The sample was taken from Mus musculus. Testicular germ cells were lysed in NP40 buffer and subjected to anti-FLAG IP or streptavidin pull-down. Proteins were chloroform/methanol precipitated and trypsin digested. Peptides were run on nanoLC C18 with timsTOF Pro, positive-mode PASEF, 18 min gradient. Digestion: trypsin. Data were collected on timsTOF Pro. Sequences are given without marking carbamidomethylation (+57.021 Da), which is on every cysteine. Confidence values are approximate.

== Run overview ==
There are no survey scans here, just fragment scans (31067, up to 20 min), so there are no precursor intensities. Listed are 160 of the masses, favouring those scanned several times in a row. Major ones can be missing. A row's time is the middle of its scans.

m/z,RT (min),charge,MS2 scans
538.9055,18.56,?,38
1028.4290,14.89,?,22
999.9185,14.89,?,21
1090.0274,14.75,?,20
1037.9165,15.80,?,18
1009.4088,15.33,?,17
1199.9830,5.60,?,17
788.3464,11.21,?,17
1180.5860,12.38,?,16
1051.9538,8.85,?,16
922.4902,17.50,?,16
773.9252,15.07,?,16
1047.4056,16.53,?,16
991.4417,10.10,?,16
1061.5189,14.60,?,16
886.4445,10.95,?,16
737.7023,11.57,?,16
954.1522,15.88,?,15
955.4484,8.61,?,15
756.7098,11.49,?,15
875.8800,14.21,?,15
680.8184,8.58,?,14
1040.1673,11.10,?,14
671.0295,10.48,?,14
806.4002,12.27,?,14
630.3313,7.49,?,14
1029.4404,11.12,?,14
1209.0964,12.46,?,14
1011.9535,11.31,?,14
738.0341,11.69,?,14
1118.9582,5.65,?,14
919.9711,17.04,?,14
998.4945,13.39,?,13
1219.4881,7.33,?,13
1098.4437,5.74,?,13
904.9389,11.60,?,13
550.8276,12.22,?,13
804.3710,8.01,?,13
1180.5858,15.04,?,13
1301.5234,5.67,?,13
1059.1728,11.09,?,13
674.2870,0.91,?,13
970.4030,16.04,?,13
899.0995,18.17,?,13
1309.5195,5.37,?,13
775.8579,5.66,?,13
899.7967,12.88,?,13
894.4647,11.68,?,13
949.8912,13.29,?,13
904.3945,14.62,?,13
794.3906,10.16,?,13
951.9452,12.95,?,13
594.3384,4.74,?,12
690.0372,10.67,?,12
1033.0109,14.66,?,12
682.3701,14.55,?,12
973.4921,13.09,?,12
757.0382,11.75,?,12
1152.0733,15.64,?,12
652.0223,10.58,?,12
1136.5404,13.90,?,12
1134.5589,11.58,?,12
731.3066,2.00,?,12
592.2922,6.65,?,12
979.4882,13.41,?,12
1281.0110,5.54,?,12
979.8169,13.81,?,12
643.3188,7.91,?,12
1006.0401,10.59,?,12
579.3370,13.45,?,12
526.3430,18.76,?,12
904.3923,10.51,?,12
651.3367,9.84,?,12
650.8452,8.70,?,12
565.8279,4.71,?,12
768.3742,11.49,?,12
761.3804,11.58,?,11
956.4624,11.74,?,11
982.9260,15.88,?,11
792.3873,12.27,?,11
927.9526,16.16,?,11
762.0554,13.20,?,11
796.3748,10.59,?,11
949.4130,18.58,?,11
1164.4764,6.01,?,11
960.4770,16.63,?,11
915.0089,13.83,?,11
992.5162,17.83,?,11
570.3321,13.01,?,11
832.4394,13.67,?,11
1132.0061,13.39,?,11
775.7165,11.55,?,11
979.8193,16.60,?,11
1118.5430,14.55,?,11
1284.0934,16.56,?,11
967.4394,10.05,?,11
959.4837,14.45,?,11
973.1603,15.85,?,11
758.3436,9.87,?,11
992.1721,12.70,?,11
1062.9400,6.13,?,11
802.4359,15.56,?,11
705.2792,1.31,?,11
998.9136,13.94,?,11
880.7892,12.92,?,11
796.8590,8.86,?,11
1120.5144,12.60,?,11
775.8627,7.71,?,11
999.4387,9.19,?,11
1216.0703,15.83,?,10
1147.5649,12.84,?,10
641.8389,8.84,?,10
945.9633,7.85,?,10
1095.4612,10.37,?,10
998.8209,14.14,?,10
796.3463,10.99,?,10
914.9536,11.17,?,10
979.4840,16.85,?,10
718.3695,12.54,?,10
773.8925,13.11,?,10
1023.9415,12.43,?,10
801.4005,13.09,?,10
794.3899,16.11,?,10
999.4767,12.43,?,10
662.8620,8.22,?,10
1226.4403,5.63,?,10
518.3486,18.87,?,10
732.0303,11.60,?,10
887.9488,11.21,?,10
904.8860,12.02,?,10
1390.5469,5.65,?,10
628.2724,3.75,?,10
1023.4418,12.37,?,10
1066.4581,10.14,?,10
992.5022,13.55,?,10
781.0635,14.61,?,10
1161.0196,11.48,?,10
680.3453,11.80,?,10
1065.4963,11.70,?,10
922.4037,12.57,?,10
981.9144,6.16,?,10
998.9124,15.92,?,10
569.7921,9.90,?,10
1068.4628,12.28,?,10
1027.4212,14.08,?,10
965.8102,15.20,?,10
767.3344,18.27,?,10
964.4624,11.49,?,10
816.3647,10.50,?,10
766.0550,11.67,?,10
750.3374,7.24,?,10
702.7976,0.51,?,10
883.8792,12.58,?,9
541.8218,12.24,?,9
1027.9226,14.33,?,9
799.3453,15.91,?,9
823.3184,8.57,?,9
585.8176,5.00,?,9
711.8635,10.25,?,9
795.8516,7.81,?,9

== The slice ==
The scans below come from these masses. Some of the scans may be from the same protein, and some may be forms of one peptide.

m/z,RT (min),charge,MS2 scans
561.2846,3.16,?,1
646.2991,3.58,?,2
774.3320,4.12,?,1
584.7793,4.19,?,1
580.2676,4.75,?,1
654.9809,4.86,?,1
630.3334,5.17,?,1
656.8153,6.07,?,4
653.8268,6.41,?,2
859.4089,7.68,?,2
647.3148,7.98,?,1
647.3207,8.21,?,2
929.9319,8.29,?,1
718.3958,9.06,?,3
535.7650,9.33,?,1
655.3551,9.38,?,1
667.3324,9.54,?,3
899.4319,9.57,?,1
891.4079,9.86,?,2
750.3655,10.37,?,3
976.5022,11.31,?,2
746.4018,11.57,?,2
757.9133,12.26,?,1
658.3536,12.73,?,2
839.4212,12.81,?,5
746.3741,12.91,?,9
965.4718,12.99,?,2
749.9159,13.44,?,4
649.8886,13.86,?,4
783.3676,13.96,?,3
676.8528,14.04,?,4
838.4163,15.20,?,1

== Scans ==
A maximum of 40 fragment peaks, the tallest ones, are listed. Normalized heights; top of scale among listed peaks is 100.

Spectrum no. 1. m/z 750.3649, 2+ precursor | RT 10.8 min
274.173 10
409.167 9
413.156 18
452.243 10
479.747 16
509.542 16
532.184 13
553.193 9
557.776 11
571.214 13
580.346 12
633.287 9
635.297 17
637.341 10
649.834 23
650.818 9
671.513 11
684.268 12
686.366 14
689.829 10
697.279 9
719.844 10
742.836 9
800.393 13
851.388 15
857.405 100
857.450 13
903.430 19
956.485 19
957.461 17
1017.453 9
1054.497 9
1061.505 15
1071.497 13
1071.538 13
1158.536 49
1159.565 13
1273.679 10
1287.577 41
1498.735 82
Ions assigned: 800.393 (y6), 857.405 (y7), 956.485 (y8), 1071.497 (y9), 1158.536 (y10), 1287.577 (y11), 1054.497 (y9-NH3), 635.297 (y11-H2O++)
Top hit: IVESDVGDSFYIR
Certainty: 0.99
Source protein: Tight junction protein 1 (Tjp1, P39447)

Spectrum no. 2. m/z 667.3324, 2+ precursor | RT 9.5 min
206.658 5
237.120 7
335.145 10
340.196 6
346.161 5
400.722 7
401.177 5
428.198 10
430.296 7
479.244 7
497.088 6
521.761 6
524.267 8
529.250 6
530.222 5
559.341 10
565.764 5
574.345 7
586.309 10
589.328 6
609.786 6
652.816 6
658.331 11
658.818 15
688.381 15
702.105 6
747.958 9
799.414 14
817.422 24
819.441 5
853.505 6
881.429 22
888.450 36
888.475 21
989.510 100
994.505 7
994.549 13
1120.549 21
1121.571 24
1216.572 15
Ions assigned: 430.296 (y4), 559.341 (y5), 688.381 (y6), 817.422 (y7), 888.450 (y8), 989.510 (y9), 1120.549 (y10), 799.414 (y7-H2O), 1216.572 (y11-H2O), 428.198 (b4-H2O), 658.331 (parent-H2O++), 658.818 (parent-NH3++)
Top hit: VNMTAEEEGLLK
Certainty: 0.99
Source protein: L-lactate dehydrogenase C chain (Ldhc, P00342)

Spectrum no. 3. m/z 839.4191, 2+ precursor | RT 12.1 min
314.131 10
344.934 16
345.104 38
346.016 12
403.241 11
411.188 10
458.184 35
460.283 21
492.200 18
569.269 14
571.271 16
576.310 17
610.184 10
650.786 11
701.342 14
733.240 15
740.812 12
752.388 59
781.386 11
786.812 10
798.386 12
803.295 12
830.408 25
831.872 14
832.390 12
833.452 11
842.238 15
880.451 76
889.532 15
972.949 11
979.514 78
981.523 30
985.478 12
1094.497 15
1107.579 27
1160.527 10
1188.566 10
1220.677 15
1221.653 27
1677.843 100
Ions assigned: 460.283 (y4), 752.388 (y6), 880.451 (y7), 979.514 (y8), 1107.579 (y9), 1220.677 (y10), 345.104 (b3), 458.184 (b4), 571.271 (b5), 798.386 (b7), 781.386 (b7-NH3), 830.408 (parent-H2O++), 1677.843 (parent)
Top hit: NDDILQVQYEVVSR
Certainty: 0.99
Source protein: IQ motif containing F3 (Iqcf3, A0A7N9VT24)

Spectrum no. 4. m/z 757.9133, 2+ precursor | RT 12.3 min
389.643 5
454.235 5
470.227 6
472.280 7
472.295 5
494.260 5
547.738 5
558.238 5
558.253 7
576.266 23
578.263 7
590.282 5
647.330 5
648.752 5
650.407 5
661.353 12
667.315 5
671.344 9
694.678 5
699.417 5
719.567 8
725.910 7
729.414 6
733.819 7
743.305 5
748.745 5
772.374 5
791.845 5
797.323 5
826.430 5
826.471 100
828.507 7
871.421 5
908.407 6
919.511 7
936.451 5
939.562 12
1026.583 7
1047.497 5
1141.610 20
Ions assigned: 472.280 (y4), 729.414 (y7), 826.471 (y8), 939.562 (y9), 1026.583 (y10), 1141.610 (y11), 576.266 (b5), 558.253 (b5-H2O), 671.344 (b6-H2O), 725.910 (parent-CH4SO++)
Top hit: M(+15.99)LIDSIPSVAPTVR
Certainty: 0.90
Source protein: Predicted gene 1096 (Gm1096, A0ABA7IXB7)

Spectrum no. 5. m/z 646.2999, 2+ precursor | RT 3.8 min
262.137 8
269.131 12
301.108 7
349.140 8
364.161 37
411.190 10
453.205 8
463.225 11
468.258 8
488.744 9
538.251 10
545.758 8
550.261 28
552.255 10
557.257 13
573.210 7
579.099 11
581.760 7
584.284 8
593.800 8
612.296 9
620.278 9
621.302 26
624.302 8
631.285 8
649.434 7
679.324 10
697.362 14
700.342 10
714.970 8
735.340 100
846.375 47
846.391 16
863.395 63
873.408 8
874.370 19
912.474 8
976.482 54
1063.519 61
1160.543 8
Ions assigned: 364.161 (y3), 463.225 (y4), 550.261 (y5), 621.302 (y6), 735.340 (y7), 863.395 (y8), 976.482 (y9), 488.744 (y9++), 1063.519 (y10), 557.257 (b5), 846.375 (y8-NH3), 1160.543 (y11-NH3), 411.190 (b4-H2O)
Top hit: NNSLQNASVGCK
Certainty: 0.99
Source protein: Coiled-coil domain-containing protein 54 (Ccdc54, Q9DAL3)

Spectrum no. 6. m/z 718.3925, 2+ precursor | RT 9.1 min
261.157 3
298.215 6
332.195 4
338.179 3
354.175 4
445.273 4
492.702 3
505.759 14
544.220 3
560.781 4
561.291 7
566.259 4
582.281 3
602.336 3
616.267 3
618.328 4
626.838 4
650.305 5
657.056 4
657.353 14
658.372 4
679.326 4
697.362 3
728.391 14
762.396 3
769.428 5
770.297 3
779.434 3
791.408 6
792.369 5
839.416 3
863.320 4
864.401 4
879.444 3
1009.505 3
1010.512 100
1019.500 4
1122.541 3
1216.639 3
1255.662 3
Ions assigned: 261.157 (y2), 332.195 (y3), 445.273 (y4), 657.353 (y6), 728.391 (y7), 1010.512 (y10), 505.759 (y10++), 298.215 (b3), 779.434 (b8), 839.416 (y8-NH3), 560.781 (y11-H2O++), 561.291 (y11-NH3++), 354.175 (internal-PGQA)
Top hit: ALLQPGQAPDIANK
Certainty: 0.99
Source protein: Protein phosphatase Slingshot homolog 2 (Ssh2, Q5SW75)

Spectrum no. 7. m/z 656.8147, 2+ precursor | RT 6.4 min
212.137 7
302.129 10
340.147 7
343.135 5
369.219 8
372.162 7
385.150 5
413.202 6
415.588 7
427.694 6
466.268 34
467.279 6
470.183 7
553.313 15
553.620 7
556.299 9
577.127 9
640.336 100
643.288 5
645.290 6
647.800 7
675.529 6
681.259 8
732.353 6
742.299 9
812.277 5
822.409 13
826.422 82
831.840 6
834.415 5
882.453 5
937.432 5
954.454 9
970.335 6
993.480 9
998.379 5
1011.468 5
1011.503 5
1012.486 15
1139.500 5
Ions assigned: 369.219 (y3), 553.313 (y5), 640.336 (y6), 826.422 (y7), 1011.503 (y9), 302.129 (b3), 993.480 (y9-H2O), 470.183 (b5-NH3), 647.800 (parent-H2O++), 372.162 (internal-GQW)
Top hit: SDVGQWSSPPPR
Certainty: 0.90
Source protein: Complement decay-accelerating factor, GPI-anchored (Cd55, Q61475)

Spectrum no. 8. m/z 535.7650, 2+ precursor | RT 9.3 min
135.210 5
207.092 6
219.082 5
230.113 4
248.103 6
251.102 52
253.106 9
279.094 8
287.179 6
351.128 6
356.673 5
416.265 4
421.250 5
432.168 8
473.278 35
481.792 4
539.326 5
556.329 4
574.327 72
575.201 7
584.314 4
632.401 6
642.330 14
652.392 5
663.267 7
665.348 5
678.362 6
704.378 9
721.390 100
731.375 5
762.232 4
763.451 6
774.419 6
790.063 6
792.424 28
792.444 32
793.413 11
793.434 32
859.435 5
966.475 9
Ions assigned: 416.265 (y4), 473.278 (y5), 574.327 (y6), 721.390 (y7), 792.444 (y8), 279.094 (b2), 556.329 (y6-H2O), 704.378 (y7-NH3), 774.419 (y8-H2O), 251.102 (a2), 230.113 (internal-TGA)
Top hit: DYAFTGAIGR
Certainty: 0.99
Source protein: Coiled-coil domain-containing protein 54 (Ccdc54, Q9DAL3)

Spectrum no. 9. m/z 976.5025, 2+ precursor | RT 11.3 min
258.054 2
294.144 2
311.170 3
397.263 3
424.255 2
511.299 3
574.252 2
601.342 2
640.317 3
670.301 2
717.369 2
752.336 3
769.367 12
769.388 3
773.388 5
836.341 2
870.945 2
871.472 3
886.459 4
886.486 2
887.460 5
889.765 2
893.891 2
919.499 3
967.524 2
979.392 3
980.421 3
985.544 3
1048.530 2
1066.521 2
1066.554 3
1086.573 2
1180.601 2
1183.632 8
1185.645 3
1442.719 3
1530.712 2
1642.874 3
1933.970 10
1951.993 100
Ions assigned: 601.342 (y5), 773.388 (y7), 886.486 (y8), 985.544 (y9), 1086.573 (y10), 1183.632 (y11), 870.945 (y16++), 919.499 (y17++), 311.170 (b3), 424.255 (b4), 640.317 (b6), 769.367 (b7), 1066.554 (b10), 967.524 (y9-H2O), 294.144 (b3-NH3), 752.336 (b7-NH3), 1048.530 (b10-H2O), 1951.993 (parent)
Top hit: NPVLSEEPTVLGDGQQLR
Certainty: 0.99
Source protein: Spindle and centriole-associated protein 1 (Spice1, Q8C804)

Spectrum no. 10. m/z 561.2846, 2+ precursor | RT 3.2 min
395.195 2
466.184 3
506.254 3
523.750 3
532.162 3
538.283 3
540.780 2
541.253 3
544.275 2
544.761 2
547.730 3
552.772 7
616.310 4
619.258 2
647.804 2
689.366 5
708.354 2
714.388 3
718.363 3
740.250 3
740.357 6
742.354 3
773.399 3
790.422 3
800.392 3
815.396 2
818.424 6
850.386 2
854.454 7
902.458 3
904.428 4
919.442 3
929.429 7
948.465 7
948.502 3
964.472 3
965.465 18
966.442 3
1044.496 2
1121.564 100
Ions assigned: 506.254 (y4), 740.357 (y6), 965.465 (y8), 616.310 (b5), 818.424 (b7), 800.392 (b7-H2O), 790.422 (a7), 552.772 (parent-NH3++), 1121.564 (parent)
Top hit: RPQFSTTER
Certainty: 0.95
Source protein: Serine/threonine-protein phosphatase 2B catalytic subunit gamma isoform (Ppp3cc, P48455)

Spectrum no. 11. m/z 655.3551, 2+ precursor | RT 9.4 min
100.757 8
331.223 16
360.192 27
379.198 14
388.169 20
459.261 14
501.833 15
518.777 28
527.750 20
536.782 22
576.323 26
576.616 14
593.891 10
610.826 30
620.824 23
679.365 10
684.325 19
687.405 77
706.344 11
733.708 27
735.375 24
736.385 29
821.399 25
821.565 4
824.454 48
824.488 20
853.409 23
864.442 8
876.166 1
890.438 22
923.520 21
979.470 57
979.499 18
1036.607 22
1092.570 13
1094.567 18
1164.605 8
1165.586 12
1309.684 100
Ions assigned: 687.405 (y6), 824.454 (y7), 923.520 (y8), 1036.607 (y9), 576.323 (y10++), 736.385 (b7), 864.442 (b8), 979.470 (b9), 1092.570 (b10), 610.826 (y11-H2O++)
Top hit: ASDLVHLQDLAK
Certainty: 0.99
Source protein: Dynein regulatory complex protein 9 (Iqcg, Q80W32)

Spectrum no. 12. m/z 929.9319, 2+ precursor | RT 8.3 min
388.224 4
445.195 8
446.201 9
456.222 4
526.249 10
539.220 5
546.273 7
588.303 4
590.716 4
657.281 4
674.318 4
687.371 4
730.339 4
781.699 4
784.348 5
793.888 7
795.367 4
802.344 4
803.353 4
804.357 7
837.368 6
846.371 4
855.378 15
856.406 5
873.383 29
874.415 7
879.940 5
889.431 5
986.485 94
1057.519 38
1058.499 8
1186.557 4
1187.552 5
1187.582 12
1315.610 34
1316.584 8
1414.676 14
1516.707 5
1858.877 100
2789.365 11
Ions assigned: 388.224 (y4), 588.303 (y6), 687.371 (y7), 889.431 (y9), 986.485 (y10), 1057.519 (y11), 1186.557 (y12), 1315.610 (y13), 1414.676 (y14), 793.888 (y16++), 445.195 (b6), 802.344 (b9), 873.383 (b10), 526.249 (b7-H2O), 784.348 (b9-H2O), 855.378 (b10-H2O), 1187.552 (y12 isotope)
Top hit: SGGAATVEEAPSDVEAAAAR
Certainty: 0.99
Source protein: PDZ domain-containing protein GIPC3 (Gipc3, Q8R5M0)

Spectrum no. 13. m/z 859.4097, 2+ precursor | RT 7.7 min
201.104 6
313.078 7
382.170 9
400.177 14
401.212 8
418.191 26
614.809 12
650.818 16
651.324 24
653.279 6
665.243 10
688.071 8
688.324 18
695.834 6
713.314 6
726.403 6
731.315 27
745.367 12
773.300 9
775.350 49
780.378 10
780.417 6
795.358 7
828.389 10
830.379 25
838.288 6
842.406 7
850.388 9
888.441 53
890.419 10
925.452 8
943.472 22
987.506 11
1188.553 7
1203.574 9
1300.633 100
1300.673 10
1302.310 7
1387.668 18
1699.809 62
Ions assigned: 401.212 (y3), 688.324 (y6), 775.350 (y7), 888.441 (y8), 987.506 (y9), 1203.574 (y11), 1300.633 (y12), 650.818 (y12++), 1387.668 (y13), 780.378 (y15++), 418.191 (b5), 731.315 (b8), 830.379 (b9), 943.472 (b10), 1188.553 (b13), 400.177 (b5-H2O), 713.314 (b8-H2O), 925.452 (b10-H2O), 651.324 (y12++ isotope)
Top hit: GTATSPDTVISSAEPER
Certainty: 0.99
Source protein: Coiled-coil domain-containing protein 54 (Ccdc54, Q9DAL3)

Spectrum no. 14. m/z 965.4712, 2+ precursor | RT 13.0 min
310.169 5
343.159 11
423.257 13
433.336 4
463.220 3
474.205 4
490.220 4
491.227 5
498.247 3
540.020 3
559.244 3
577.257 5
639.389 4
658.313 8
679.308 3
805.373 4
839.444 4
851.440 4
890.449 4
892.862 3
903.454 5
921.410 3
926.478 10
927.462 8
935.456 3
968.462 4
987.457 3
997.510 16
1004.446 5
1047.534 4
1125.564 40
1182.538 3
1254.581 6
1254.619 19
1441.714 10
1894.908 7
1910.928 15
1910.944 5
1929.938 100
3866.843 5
Ions assigned: 310.169 (y2), 423.257 (y3), 839.444 (y7), 926.478 (y8), 997.510 (y9), 1125.564 (y10), 1254.619 (y11), 343.159 (b3), 490.220 (b4), 577.257 (b5), 805.373 (b7), 559.244 (b5-H2O), 658.313 (b6-H2O), 1929.938 (parent)
Top hit: NDLFSVEQASDTTVLYK
Certainty: 0.99
Source protein: Maestro heat-like repeat family member 4 (Mroh4, A0A5F8MPT5)

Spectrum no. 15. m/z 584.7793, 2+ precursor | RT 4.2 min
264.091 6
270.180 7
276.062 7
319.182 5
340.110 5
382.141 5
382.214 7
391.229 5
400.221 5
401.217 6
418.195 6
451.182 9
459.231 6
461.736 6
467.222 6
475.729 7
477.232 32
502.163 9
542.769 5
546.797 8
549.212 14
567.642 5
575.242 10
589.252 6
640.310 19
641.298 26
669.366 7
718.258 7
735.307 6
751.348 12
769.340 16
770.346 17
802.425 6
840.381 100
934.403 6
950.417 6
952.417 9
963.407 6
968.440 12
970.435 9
Ions assigned: 640.310 (y5), 769.340 (y6), 840.381 (y7), 968.440 (y8), 400.221 (b4), 459.231 (y4-H2O), 751.348 (y6-H2O), 950.417 (y8-H2O), 475.729 (y8-H2O++), 382.214 (b4-H2O), 451.182 (internal-AEYS)
Top hit: SLQAEYSSQR
Certainty: 0.90
Source protein: Maestro heat-like repeat family member 4 (Mroh4, A0A5F8MPT5)

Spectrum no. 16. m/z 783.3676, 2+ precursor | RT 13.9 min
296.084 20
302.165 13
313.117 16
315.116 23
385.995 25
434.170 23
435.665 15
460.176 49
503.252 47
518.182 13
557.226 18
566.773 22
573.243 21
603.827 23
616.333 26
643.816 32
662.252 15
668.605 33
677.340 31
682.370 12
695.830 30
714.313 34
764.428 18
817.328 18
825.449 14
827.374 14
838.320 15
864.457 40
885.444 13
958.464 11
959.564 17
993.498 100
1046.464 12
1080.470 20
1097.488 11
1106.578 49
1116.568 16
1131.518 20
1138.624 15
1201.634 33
Ions assigned: 503.252 (y5), 616.333 (y6), 864.457 (y8), 993.498 (y9), 1106.578 (y10), 460.176 (b4), 573.243 (b5), 313.117 (b3-H2O), 1046.464 (b9-NH3)
Top hit: DQSELETFIGEAAR
Certainty: 0.90
Source protein: Actin-like protein 9 (Actl9, Q8CG27)

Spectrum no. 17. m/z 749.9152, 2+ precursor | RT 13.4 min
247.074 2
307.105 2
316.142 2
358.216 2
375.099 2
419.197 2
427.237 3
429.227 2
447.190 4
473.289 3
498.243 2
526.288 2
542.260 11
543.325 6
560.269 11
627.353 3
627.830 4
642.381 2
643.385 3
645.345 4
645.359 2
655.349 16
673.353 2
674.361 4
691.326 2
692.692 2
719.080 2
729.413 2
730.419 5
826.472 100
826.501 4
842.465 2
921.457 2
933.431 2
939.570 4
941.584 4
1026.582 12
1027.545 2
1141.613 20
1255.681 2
Compared with scan 4, this peptide measures about 16.00 Da lighter. Recurring here: scan 4's y7, y8, y9, y10 and y11. Shifted by that mass: that scan's b5 to 560.269.
Ions assigned: 543.325 (y5), 642.381 (y6), 729.413 (y7), 826.472 (y8), 939.570 (y9), 1026.582 (y10), 1141.613 (y11), 358.216 (b3), 560.269 (b5), 673.353 (b6), 1027.545 (b10), 526.288 (y5-NH3), 542.260 (b5-H2O), 655.349 (b6-H2O), 645.359 (a6)
Top hit: MLIDSIPSVAPTVR
Certainty: 0.99
Source protein: Predicted gene 1096 (Gm1096, A0ABA7IXB7)

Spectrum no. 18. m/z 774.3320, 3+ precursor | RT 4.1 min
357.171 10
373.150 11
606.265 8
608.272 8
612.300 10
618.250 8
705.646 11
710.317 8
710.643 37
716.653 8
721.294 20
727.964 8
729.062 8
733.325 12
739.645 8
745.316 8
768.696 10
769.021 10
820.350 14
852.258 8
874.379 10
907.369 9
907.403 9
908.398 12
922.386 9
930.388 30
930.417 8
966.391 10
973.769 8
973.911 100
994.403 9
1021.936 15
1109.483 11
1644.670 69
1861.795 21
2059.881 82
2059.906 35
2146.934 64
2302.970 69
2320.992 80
Ions assigned: 606.265 (y5), 721.294 (y6), 820.350 (y7), 907.403 (y8), 1644.670 (y15), 930.388 (y17++), 973.911 (y18++), 2059.906 (y19), 2146.934 (y20), 618.250 (y11-NH3++), 1021.936 (y19-NH3++), 357.171 (b4-H2O), 2320.992 (parent)
Top hit: SSSLSNTPHASEESSVDEDQSK
Certainty: 0.90
Source protein: Protein phosphatase Slingshot homolog 2 (Ssh2, Q5SW75)

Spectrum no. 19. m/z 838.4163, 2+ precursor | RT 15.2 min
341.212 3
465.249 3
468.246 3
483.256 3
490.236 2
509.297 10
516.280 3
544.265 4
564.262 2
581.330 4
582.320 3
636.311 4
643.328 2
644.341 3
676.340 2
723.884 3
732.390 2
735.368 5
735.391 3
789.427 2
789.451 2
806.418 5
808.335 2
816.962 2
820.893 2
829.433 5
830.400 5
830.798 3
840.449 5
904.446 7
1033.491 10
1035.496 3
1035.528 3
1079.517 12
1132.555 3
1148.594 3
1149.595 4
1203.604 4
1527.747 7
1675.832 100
Ions assigned: 676.340 (y6), 789.427 (y7), 904.446 (y8), 1033.491 (y9), 1132.555 (y10), 1203.604 (y11), 544.265 (b5), 643.328 (b6)
Top hit: FPDLAVEDLETDALK
Certainty: 0.90
Source protein: Protein phosphatase Slingshot homolog 2 (Ssh2, Q5SW75)

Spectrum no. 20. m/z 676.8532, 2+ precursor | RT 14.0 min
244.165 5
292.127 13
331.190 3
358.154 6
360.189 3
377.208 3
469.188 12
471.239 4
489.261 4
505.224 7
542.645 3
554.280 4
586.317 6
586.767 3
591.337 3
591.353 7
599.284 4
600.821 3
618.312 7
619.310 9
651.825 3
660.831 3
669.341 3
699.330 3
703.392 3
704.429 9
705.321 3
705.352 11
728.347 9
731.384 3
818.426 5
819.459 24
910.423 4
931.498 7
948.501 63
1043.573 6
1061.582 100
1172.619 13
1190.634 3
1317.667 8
Ions assigned: 244.165 (y2), 591.353 (y5), 704.429 (y6), 819.459 (y7), 948.501 (y8), 1061.582 (y9), 292.127 (b2), 1043.573 (y9-H2O), 1172.619 (y10-NH3), 586.317 (y10-H2O++), 505.224 (internal-EDIF)
Top hit: YQIEDIFLSPK
Certainty: 0.99
Source protein: Testisin (Prss21, Q9JHJ7)

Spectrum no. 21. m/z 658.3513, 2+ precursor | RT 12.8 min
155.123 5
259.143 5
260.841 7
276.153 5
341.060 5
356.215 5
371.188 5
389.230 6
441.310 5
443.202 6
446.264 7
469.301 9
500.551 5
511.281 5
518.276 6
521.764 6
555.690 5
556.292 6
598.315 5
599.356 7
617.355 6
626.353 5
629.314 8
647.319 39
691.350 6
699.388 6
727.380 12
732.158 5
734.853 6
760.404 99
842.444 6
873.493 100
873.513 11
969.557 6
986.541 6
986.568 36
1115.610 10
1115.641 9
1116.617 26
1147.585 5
Ions assigned: 276.153 (y2), 518.276 (y4), 647.319 (y5), 760.404 (y6), 873.493 (y7), 986.568 (y8), 1115.610 (y9), 556.292 (b5), 629.314 (y5-H2O), 356.215 (internal-ELL), 469.301 (internal-ELLL)
Top hit: AEELLLEEIEK
Certainty: 0.99
Source protein: Dynein regulatory complex protein 9 (Iqcg, Q80W32)

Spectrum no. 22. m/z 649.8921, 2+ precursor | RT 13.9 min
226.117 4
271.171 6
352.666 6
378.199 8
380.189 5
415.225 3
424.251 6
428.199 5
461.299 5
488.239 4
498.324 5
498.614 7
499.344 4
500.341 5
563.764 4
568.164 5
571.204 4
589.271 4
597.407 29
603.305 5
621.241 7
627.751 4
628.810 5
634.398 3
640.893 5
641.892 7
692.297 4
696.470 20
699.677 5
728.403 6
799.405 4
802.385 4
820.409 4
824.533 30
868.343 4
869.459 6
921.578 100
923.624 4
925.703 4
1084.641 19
Ions assigned: 597.407 (y5), 696.470 (y6), 824.533 (y7), 921.578 (y8), 461.299 (y8++), 1084.641 (y9), 378.199 (b3), 603.305 (b5), 271.171 (y2-NH3), 640.893 (parent-H2O++), 226.117 (internal-PQ), 424.251 (internal-PQVV)
Top hit: TLYPQVVPLIR
Certainty: 0.99
Source protein: Inactive serine protease 45 (Prss45, Q8K4I7)

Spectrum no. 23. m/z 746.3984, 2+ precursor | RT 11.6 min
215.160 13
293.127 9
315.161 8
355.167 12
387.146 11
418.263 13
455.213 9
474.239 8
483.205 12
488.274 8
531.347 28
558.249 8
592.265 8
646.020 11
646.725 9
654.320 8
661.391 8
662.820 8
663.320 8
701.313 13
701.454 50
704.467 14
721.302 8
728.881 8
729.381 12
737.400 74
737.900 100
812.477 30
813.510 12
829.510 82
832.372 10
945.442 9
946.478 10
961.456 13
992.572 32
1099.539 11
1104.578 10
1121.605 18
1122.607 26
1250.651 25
Ions assigned: 418.263 (y4), 531.347 (y5), 701.454 (y7), 829.510 (y8), 992.572 (y9), 1121.605 (y10), 1250.651 (y11), 961.456 (b8), 812.477 (y8-NH3), 488.274 (y9-NH3++), 1104.578 (y10-NH3), 483.205 (b4-NH3), 737.400 (parent-H2O++), 737.900 (parent-H2O++ isotope)
Top hit: QLEEYQGILLASK
Certainty: 0.99
Source protein: Protein phosphatase Slingshot homolog 2 (Ssh2, Q5SW75)

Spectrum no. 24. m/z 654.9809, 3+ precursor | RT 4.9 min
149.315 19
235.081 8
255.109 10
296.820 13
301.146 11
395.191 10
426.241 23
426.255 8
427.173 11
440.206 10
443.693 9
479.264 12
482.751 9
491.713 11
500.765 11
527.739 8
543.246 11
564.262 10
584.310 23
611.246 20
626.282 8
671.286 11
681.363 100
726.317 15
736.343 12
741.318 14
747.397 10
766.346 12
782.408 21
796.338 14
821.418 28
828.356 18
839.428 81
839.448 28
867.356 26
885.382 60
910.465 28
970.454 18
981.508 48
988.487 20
Ions assigned: 426.241 (y4), 584.310 (y6), 681.363 (y7), 782.408 (y8), 839.428 (y9), 910.465 (y10), 981.508 (y11), 741.318 (b12), 828.356 (b13), 885.382 (b14), 821.418 (y9-H2O), 482.751 (y11-NH3++), 867.356 (b14-H2O), 301.146 (internal-AAGT)
Top hit: AGGGAGGGGGAASGPAAGTPSAPGPR
Certainty: 0.90
Source protein: Y box protein 2 (Ybx2, B2RUF0)

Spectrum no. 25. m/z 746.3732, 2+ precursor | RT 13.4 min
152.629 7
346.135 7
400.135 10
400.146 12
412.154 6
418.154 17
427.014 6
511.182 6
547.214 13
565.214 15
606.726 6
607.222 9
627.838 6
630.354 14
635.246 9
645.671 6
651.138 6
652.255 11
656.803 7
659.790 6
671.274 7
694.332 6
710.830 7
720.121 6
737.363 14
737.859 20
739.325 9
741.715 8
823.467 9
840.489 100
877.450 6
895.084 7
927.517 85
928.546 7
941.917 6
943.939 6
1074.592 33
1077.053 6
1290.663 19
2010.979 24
Ions assigned: 630.354 (y5), 840.489 (y7), 927.517 (y8), 1074.592 (y9), 1290.663 (y11), 418.154 (b4), 565.214 (b5), 652.255 (b6), 823.467 (y7-NH3), 694.332 (y12-NH3++), 400.146 (b4-H2O), 547.214 (b5-H2O), 737.363 (parent-H2O++), 737.859 (parent-NH3++)
Top hit: SNSEFSPLQDVLR
Certainty: 0.90
Source protein: Spindle and centriole-associated protein 1 (Spice1, Q8C804)

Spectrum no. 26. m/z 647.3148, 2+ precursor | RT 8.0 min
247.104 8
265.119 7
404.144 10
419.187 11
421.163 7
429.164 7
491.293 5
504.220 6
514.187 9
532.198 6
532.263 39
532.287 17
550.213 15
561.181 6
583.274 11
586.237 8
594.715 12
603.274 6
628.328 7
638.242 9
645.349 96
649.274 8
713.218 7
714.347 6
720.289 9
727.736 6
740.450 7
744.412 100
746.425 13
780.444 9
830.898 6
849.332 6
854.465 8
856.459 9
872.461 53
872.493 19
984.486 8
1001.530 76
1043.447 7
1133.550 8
Ions assigned: 419.187 (y3), 532.263 (y4), 645.349 (y5), 744.412 (y6), 872.493 (y7), 1001.530 (y8), 550.213 (b4), 649.274 (b5), 628.328 (y5-NH3), 854.465 (y7-H2O), 984.486 (y8-NH3), 404.144 (b3-H2O), 532.198 (b4-H2O), 265.119 (a2)
Top hit: EYEQVIIEDR
Certainty: 0.99
Source protein: Dynein regulatory complex protein 9 (Iqcg, Q80W32)

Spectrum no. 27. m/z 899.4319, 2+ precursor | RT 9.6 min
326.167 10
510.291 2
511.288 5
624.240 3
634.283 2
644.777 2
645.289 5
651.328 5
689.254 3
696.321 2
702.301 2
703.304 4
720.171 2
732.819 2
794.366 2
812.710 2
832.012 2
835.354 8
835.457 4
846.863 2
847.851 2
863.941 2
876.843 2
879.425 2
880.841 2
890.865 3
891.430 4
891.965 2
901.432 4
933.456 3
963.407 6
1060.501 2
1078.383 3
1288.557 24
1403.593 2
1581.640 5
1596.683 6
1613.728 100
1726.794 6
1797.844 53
Ions assigned: 634.283 (y5), 835.354 (y7), 963.407 (y8), 1288.557 (y11), 644.777 (y11++), 1403.593 (y12), 702.301 (y12++), 1613.728 (y14), 1726.794 (y15), 510.291 (b5), 835.457 (b8), 703.304 (y6-H2O), 1596.683 (y14-NH3), 1797.844 (parent), 326.167 (internal-PID), 651.328 (internal-PIDPDI)
Top hit: ALPIDPDIQNSSEENR
Certainty: 0.90
Source protein: Spindle and centriole-associated protein 1 (Spice1, Q8C804)

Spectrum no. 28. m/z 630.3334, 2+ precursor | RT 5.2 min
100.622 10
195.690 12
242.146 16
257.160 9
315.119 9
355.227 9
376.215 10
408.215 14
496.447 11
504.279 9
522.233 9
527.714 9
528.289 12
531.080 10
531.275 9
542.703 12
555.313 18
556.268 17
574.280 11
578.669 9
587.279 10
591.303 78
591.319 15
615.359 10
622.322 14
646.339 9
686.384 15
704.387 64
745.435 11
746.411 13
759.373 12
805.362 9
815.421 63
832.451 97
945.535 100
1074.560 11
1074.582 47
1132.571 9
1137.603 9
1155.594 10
Ions assigned: 376.215 (y3), 504.279 (y4), 591.303 (y5), 704.387 (y6), 832.451 (y7), 945.535 (y8), 1074.582 (y9), 556.268 (b5), 257.160 (y2-H2O), 574.280 (y5-NH3), 686.384 (y6-H2O), 815.421 (y7-NH3), 408.215 (y7-NH3++)
Top hit: NAELQISQTQK
Certainty: 0.99
Source protein: Dynein regulatory complex protein 9 (Iqcg, Q80W32)

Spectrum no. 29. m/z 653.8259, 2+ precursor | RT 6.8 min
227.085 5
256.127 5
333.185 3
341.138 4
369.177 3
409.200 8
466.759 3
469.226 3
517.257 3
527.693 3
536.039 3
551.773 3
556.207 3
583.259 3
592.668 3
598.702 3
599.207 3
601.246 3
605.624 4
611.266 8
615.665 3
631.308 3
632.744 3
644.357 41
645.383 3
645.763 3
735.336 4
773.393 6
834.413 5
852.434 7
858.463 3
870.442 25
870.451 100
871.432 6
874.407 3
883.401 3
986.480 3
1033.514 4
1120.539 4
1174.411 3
Ions assigned: 644.357 (y6), 773.393 (y7), 870.451 (y8), 1033.514 (y9), 517.257 (y9++), 1120.539 (y10), 852.434 (y8-H2O), 551.773 (y10-H2O++), 256.127 (b3-H2O), 611.266 (internal-PEPTGE)
Top hit: VSSYPEPTGELK
Certainty: 0.90
Source protein: Coiled-coil domain-containing protein 54 (Ccdc54, Q9DAL3)

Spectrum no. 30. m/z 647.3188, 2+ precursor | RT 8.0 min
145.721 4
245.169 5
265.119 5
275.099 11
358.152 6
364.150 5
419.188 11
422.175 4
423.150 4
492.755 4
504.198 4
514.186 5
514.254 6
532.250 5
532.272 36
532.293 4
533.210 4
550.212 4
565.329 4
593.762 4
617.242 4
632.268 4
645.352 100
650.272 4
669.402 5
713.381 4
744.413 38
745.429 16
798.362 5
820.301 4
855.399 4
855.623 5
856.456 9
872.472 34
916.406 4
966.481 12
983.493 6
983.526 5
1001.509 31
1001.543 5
Same precursor as scan 26 and at about the same time. Recurring here: that scan's b4, y3, y4, y5, y6, y7 and y8.
Ions assigned: 419.188 (y3), 532.272 (y4), 645.352 (y5), 744.413 (y6), 872.472 (y7), 1001.543 (y8), 550.212 (b4), 514.254 (y4-H2O), 983.526 (y8-H2O), 492.755 (y8-NH3++), 275.099 (b2-H2O), 632.268 (b5-NH3), 265.119 (a2)
Top hit: EYEQVIIEDR
Certainty: 0.99
Source protein: Dynein regulatory complex protein 9 (Iqcg, Q80W32)

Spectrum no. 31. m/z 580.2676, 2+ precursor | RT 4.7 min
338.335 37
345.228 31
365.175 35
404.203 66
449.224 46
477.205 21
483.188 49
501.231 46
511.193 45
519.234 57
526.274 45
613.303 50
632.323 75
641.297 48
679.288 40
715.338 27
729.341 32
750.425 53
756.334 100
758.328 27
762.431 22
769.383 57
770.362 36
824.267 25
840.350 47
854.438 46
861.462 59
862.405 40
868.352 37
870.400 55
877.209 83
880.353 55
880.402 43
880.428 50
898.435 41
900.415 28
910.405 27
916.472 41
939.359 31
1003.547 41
Ions assigned: 519.234 (y5), 632.323 (y6), 769.383 (y7), 449.224 (y8++), 641.297 (b5), 756.334 (b6), 501.231 (y5-H2O), 880.428 (y8-NH3), 511.193 (b4-NH3), 868.352 (b7-NH3), 613.303 (a5), 526.274 (internal-FQHI)
Top hit: DFQHIDEAGK
Certainty: 0.99
Source protein: ENTH domain containing 1 (Enthd1, E9Q1Z2)

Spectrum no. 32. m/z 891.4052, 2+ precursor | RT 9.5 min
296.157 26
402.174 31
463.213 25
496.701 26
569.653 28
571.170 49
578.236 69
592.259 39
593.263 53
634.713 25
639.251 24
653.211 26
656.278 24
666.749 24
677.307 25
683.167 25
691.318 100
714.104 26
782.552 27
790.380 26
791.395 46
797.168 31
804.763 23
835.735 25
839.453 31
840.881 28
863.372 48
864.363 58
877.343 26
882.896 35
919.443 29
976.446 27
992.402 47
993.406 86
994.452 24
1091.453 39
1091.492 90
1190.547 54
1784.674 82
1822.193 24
Ions assigned: 863.372 (y8), 992.402 (y9), 496.701 (y9++), 1091.492 (y10), 1190.547 (y11), 463.213 (b4), 592.259 (b5), 691.318 (b6), 790.380 (b7), 919.443 (b8), 976.446 (b9), 882.896 (parent-NH3++)
Top hit: IDAYEVVEGSNDEVDK
Certainty: 0.90
Source protein: Pleckstrin homology domain-containing family G member 5 (Plekhg5, Q66T02)

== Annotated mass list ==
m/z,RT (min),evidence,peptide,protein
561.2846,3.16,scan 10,RPQFSTTER,Ppp3cc
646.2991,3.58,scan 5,NNSLQNASVGCK,Ccdc54
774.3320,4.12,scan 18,SSSLSNTPHASEESSVDEDQSK,Ssh2
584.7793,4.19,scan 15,SLQAEYSSQR,Mroh4
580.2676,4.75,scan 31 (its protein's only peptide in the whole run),DFQHIDEAGK,Enthd1 (rests on one peptide)
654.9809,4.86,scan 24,AGGGAGGGGGAASGPAAGTPSAPGPR,Ybx2
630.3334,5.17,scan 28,NAELQISQTQK,Iqcg
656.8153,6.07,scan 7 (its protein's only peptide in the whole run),SDVGQWSSPPPR,Cd55 (rests on one peptide)
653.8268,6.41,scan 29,VSSYPEPTGELK,Ccdc54
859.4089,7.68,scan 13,GTATSPDTVISSAEPER,Ccdc54
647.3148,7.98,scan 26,EYEQVIIEDR,Iqcg
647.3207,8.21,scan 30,EYEQVIIEDR,Iqcg
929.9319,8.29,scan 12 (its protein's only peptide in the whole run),SGGAATVEEAPSDVEAAAAR,Gipc3 (rests on one peptide)
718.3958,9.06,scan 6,ALLQPGQAPDIANK,Ssh2
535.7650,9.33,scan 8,DYAFTGAIGR,Ccdc54
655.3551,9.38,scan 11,ASDLVHLQDLAK,Iqcg
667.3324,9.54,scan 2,VNMTAEEEGLLK,Ldhc
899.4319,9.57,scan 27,ALPIDPDIQNSSEENR,Spice1
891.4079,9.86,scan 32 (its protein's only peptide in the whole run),IDAYEVVEGSNDEVDK,Plekhg5 (rests on one peptide)
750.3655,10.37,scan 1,IVESDVGDSFYIR,Tjp1
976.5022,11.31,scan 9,NPVLSEEPTVLGDGQQLR,Spice1
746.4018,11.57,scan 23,QLEEYQGILLASK,Ssh2
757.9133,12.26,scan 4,M(+15.99)LIDSIPSVAPTVR,Predicted gene 1096 (A0ABA7IXB7)
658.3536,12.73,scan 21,AEELLLEEIEK,Iqcg
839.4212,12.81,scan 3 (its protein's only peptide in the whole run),NDDILQVQYEVVSR,Iqcf3 (rests on one peptide)
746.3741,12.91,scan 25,SNSEFSPLQDVLR,Spice1
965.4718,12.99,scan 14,NDLFSVEQASDTTVLYK,Mroh4
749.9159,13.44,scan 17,MLIDSIPSVAPTVR,Predicted gene 1096 (A0ABA7IXB7)
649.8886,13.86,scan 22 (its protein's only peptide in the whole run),TLYPQVVPLIR,Prss45 (rests on one peptide)
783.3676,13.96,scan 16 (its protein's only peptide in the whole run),DQSELETFIGEAAR,Actl9 (rests on one peptide)
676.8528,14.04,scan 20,YQIEDIFLSPK,Prss21
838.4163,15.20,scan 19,FPDLAVEDLETDALK,Ssh2

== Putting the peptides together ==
- Scans 5, 8, 13 and 29: 4 peptides of Coiled-coil domain-containing protein 54 (Ccdc54, Q9DAL3). These scans cover residues 181-209, 223-234 and 294-303 of its 329 residues.
- Scans 6, 18, 19 and 23: 4 peptides of Protein phosphatase Slingshot homolog 2 (Ssh2, Q5SW75). These scans cover residues 438-450, 575-603 and 706-727 of its 1423 residues.
- Scans 9, 25 and 27: 3 peptides of Spindle and centriole-associated protein 1 (Spice1, Q8C804). These scans cover residues 547-559, 587-602 and 644-661 of its 860 residues.
- Scans 11, 21, 26, 28 and 30: 4 peptides of Dynein regulatory complex protein 9 (Iqcg, Q80W32). These scans cover residues 251-261, 266-276, 332-343 and 347-356 of its 419 residues.
- Scans 14 and 15: 2 peptides of Maestro heat-like repeat family member 4 (Mroh4, A0A5F8MPT5). These scans cover residues 163-172 and 245-261 of its 385 residues.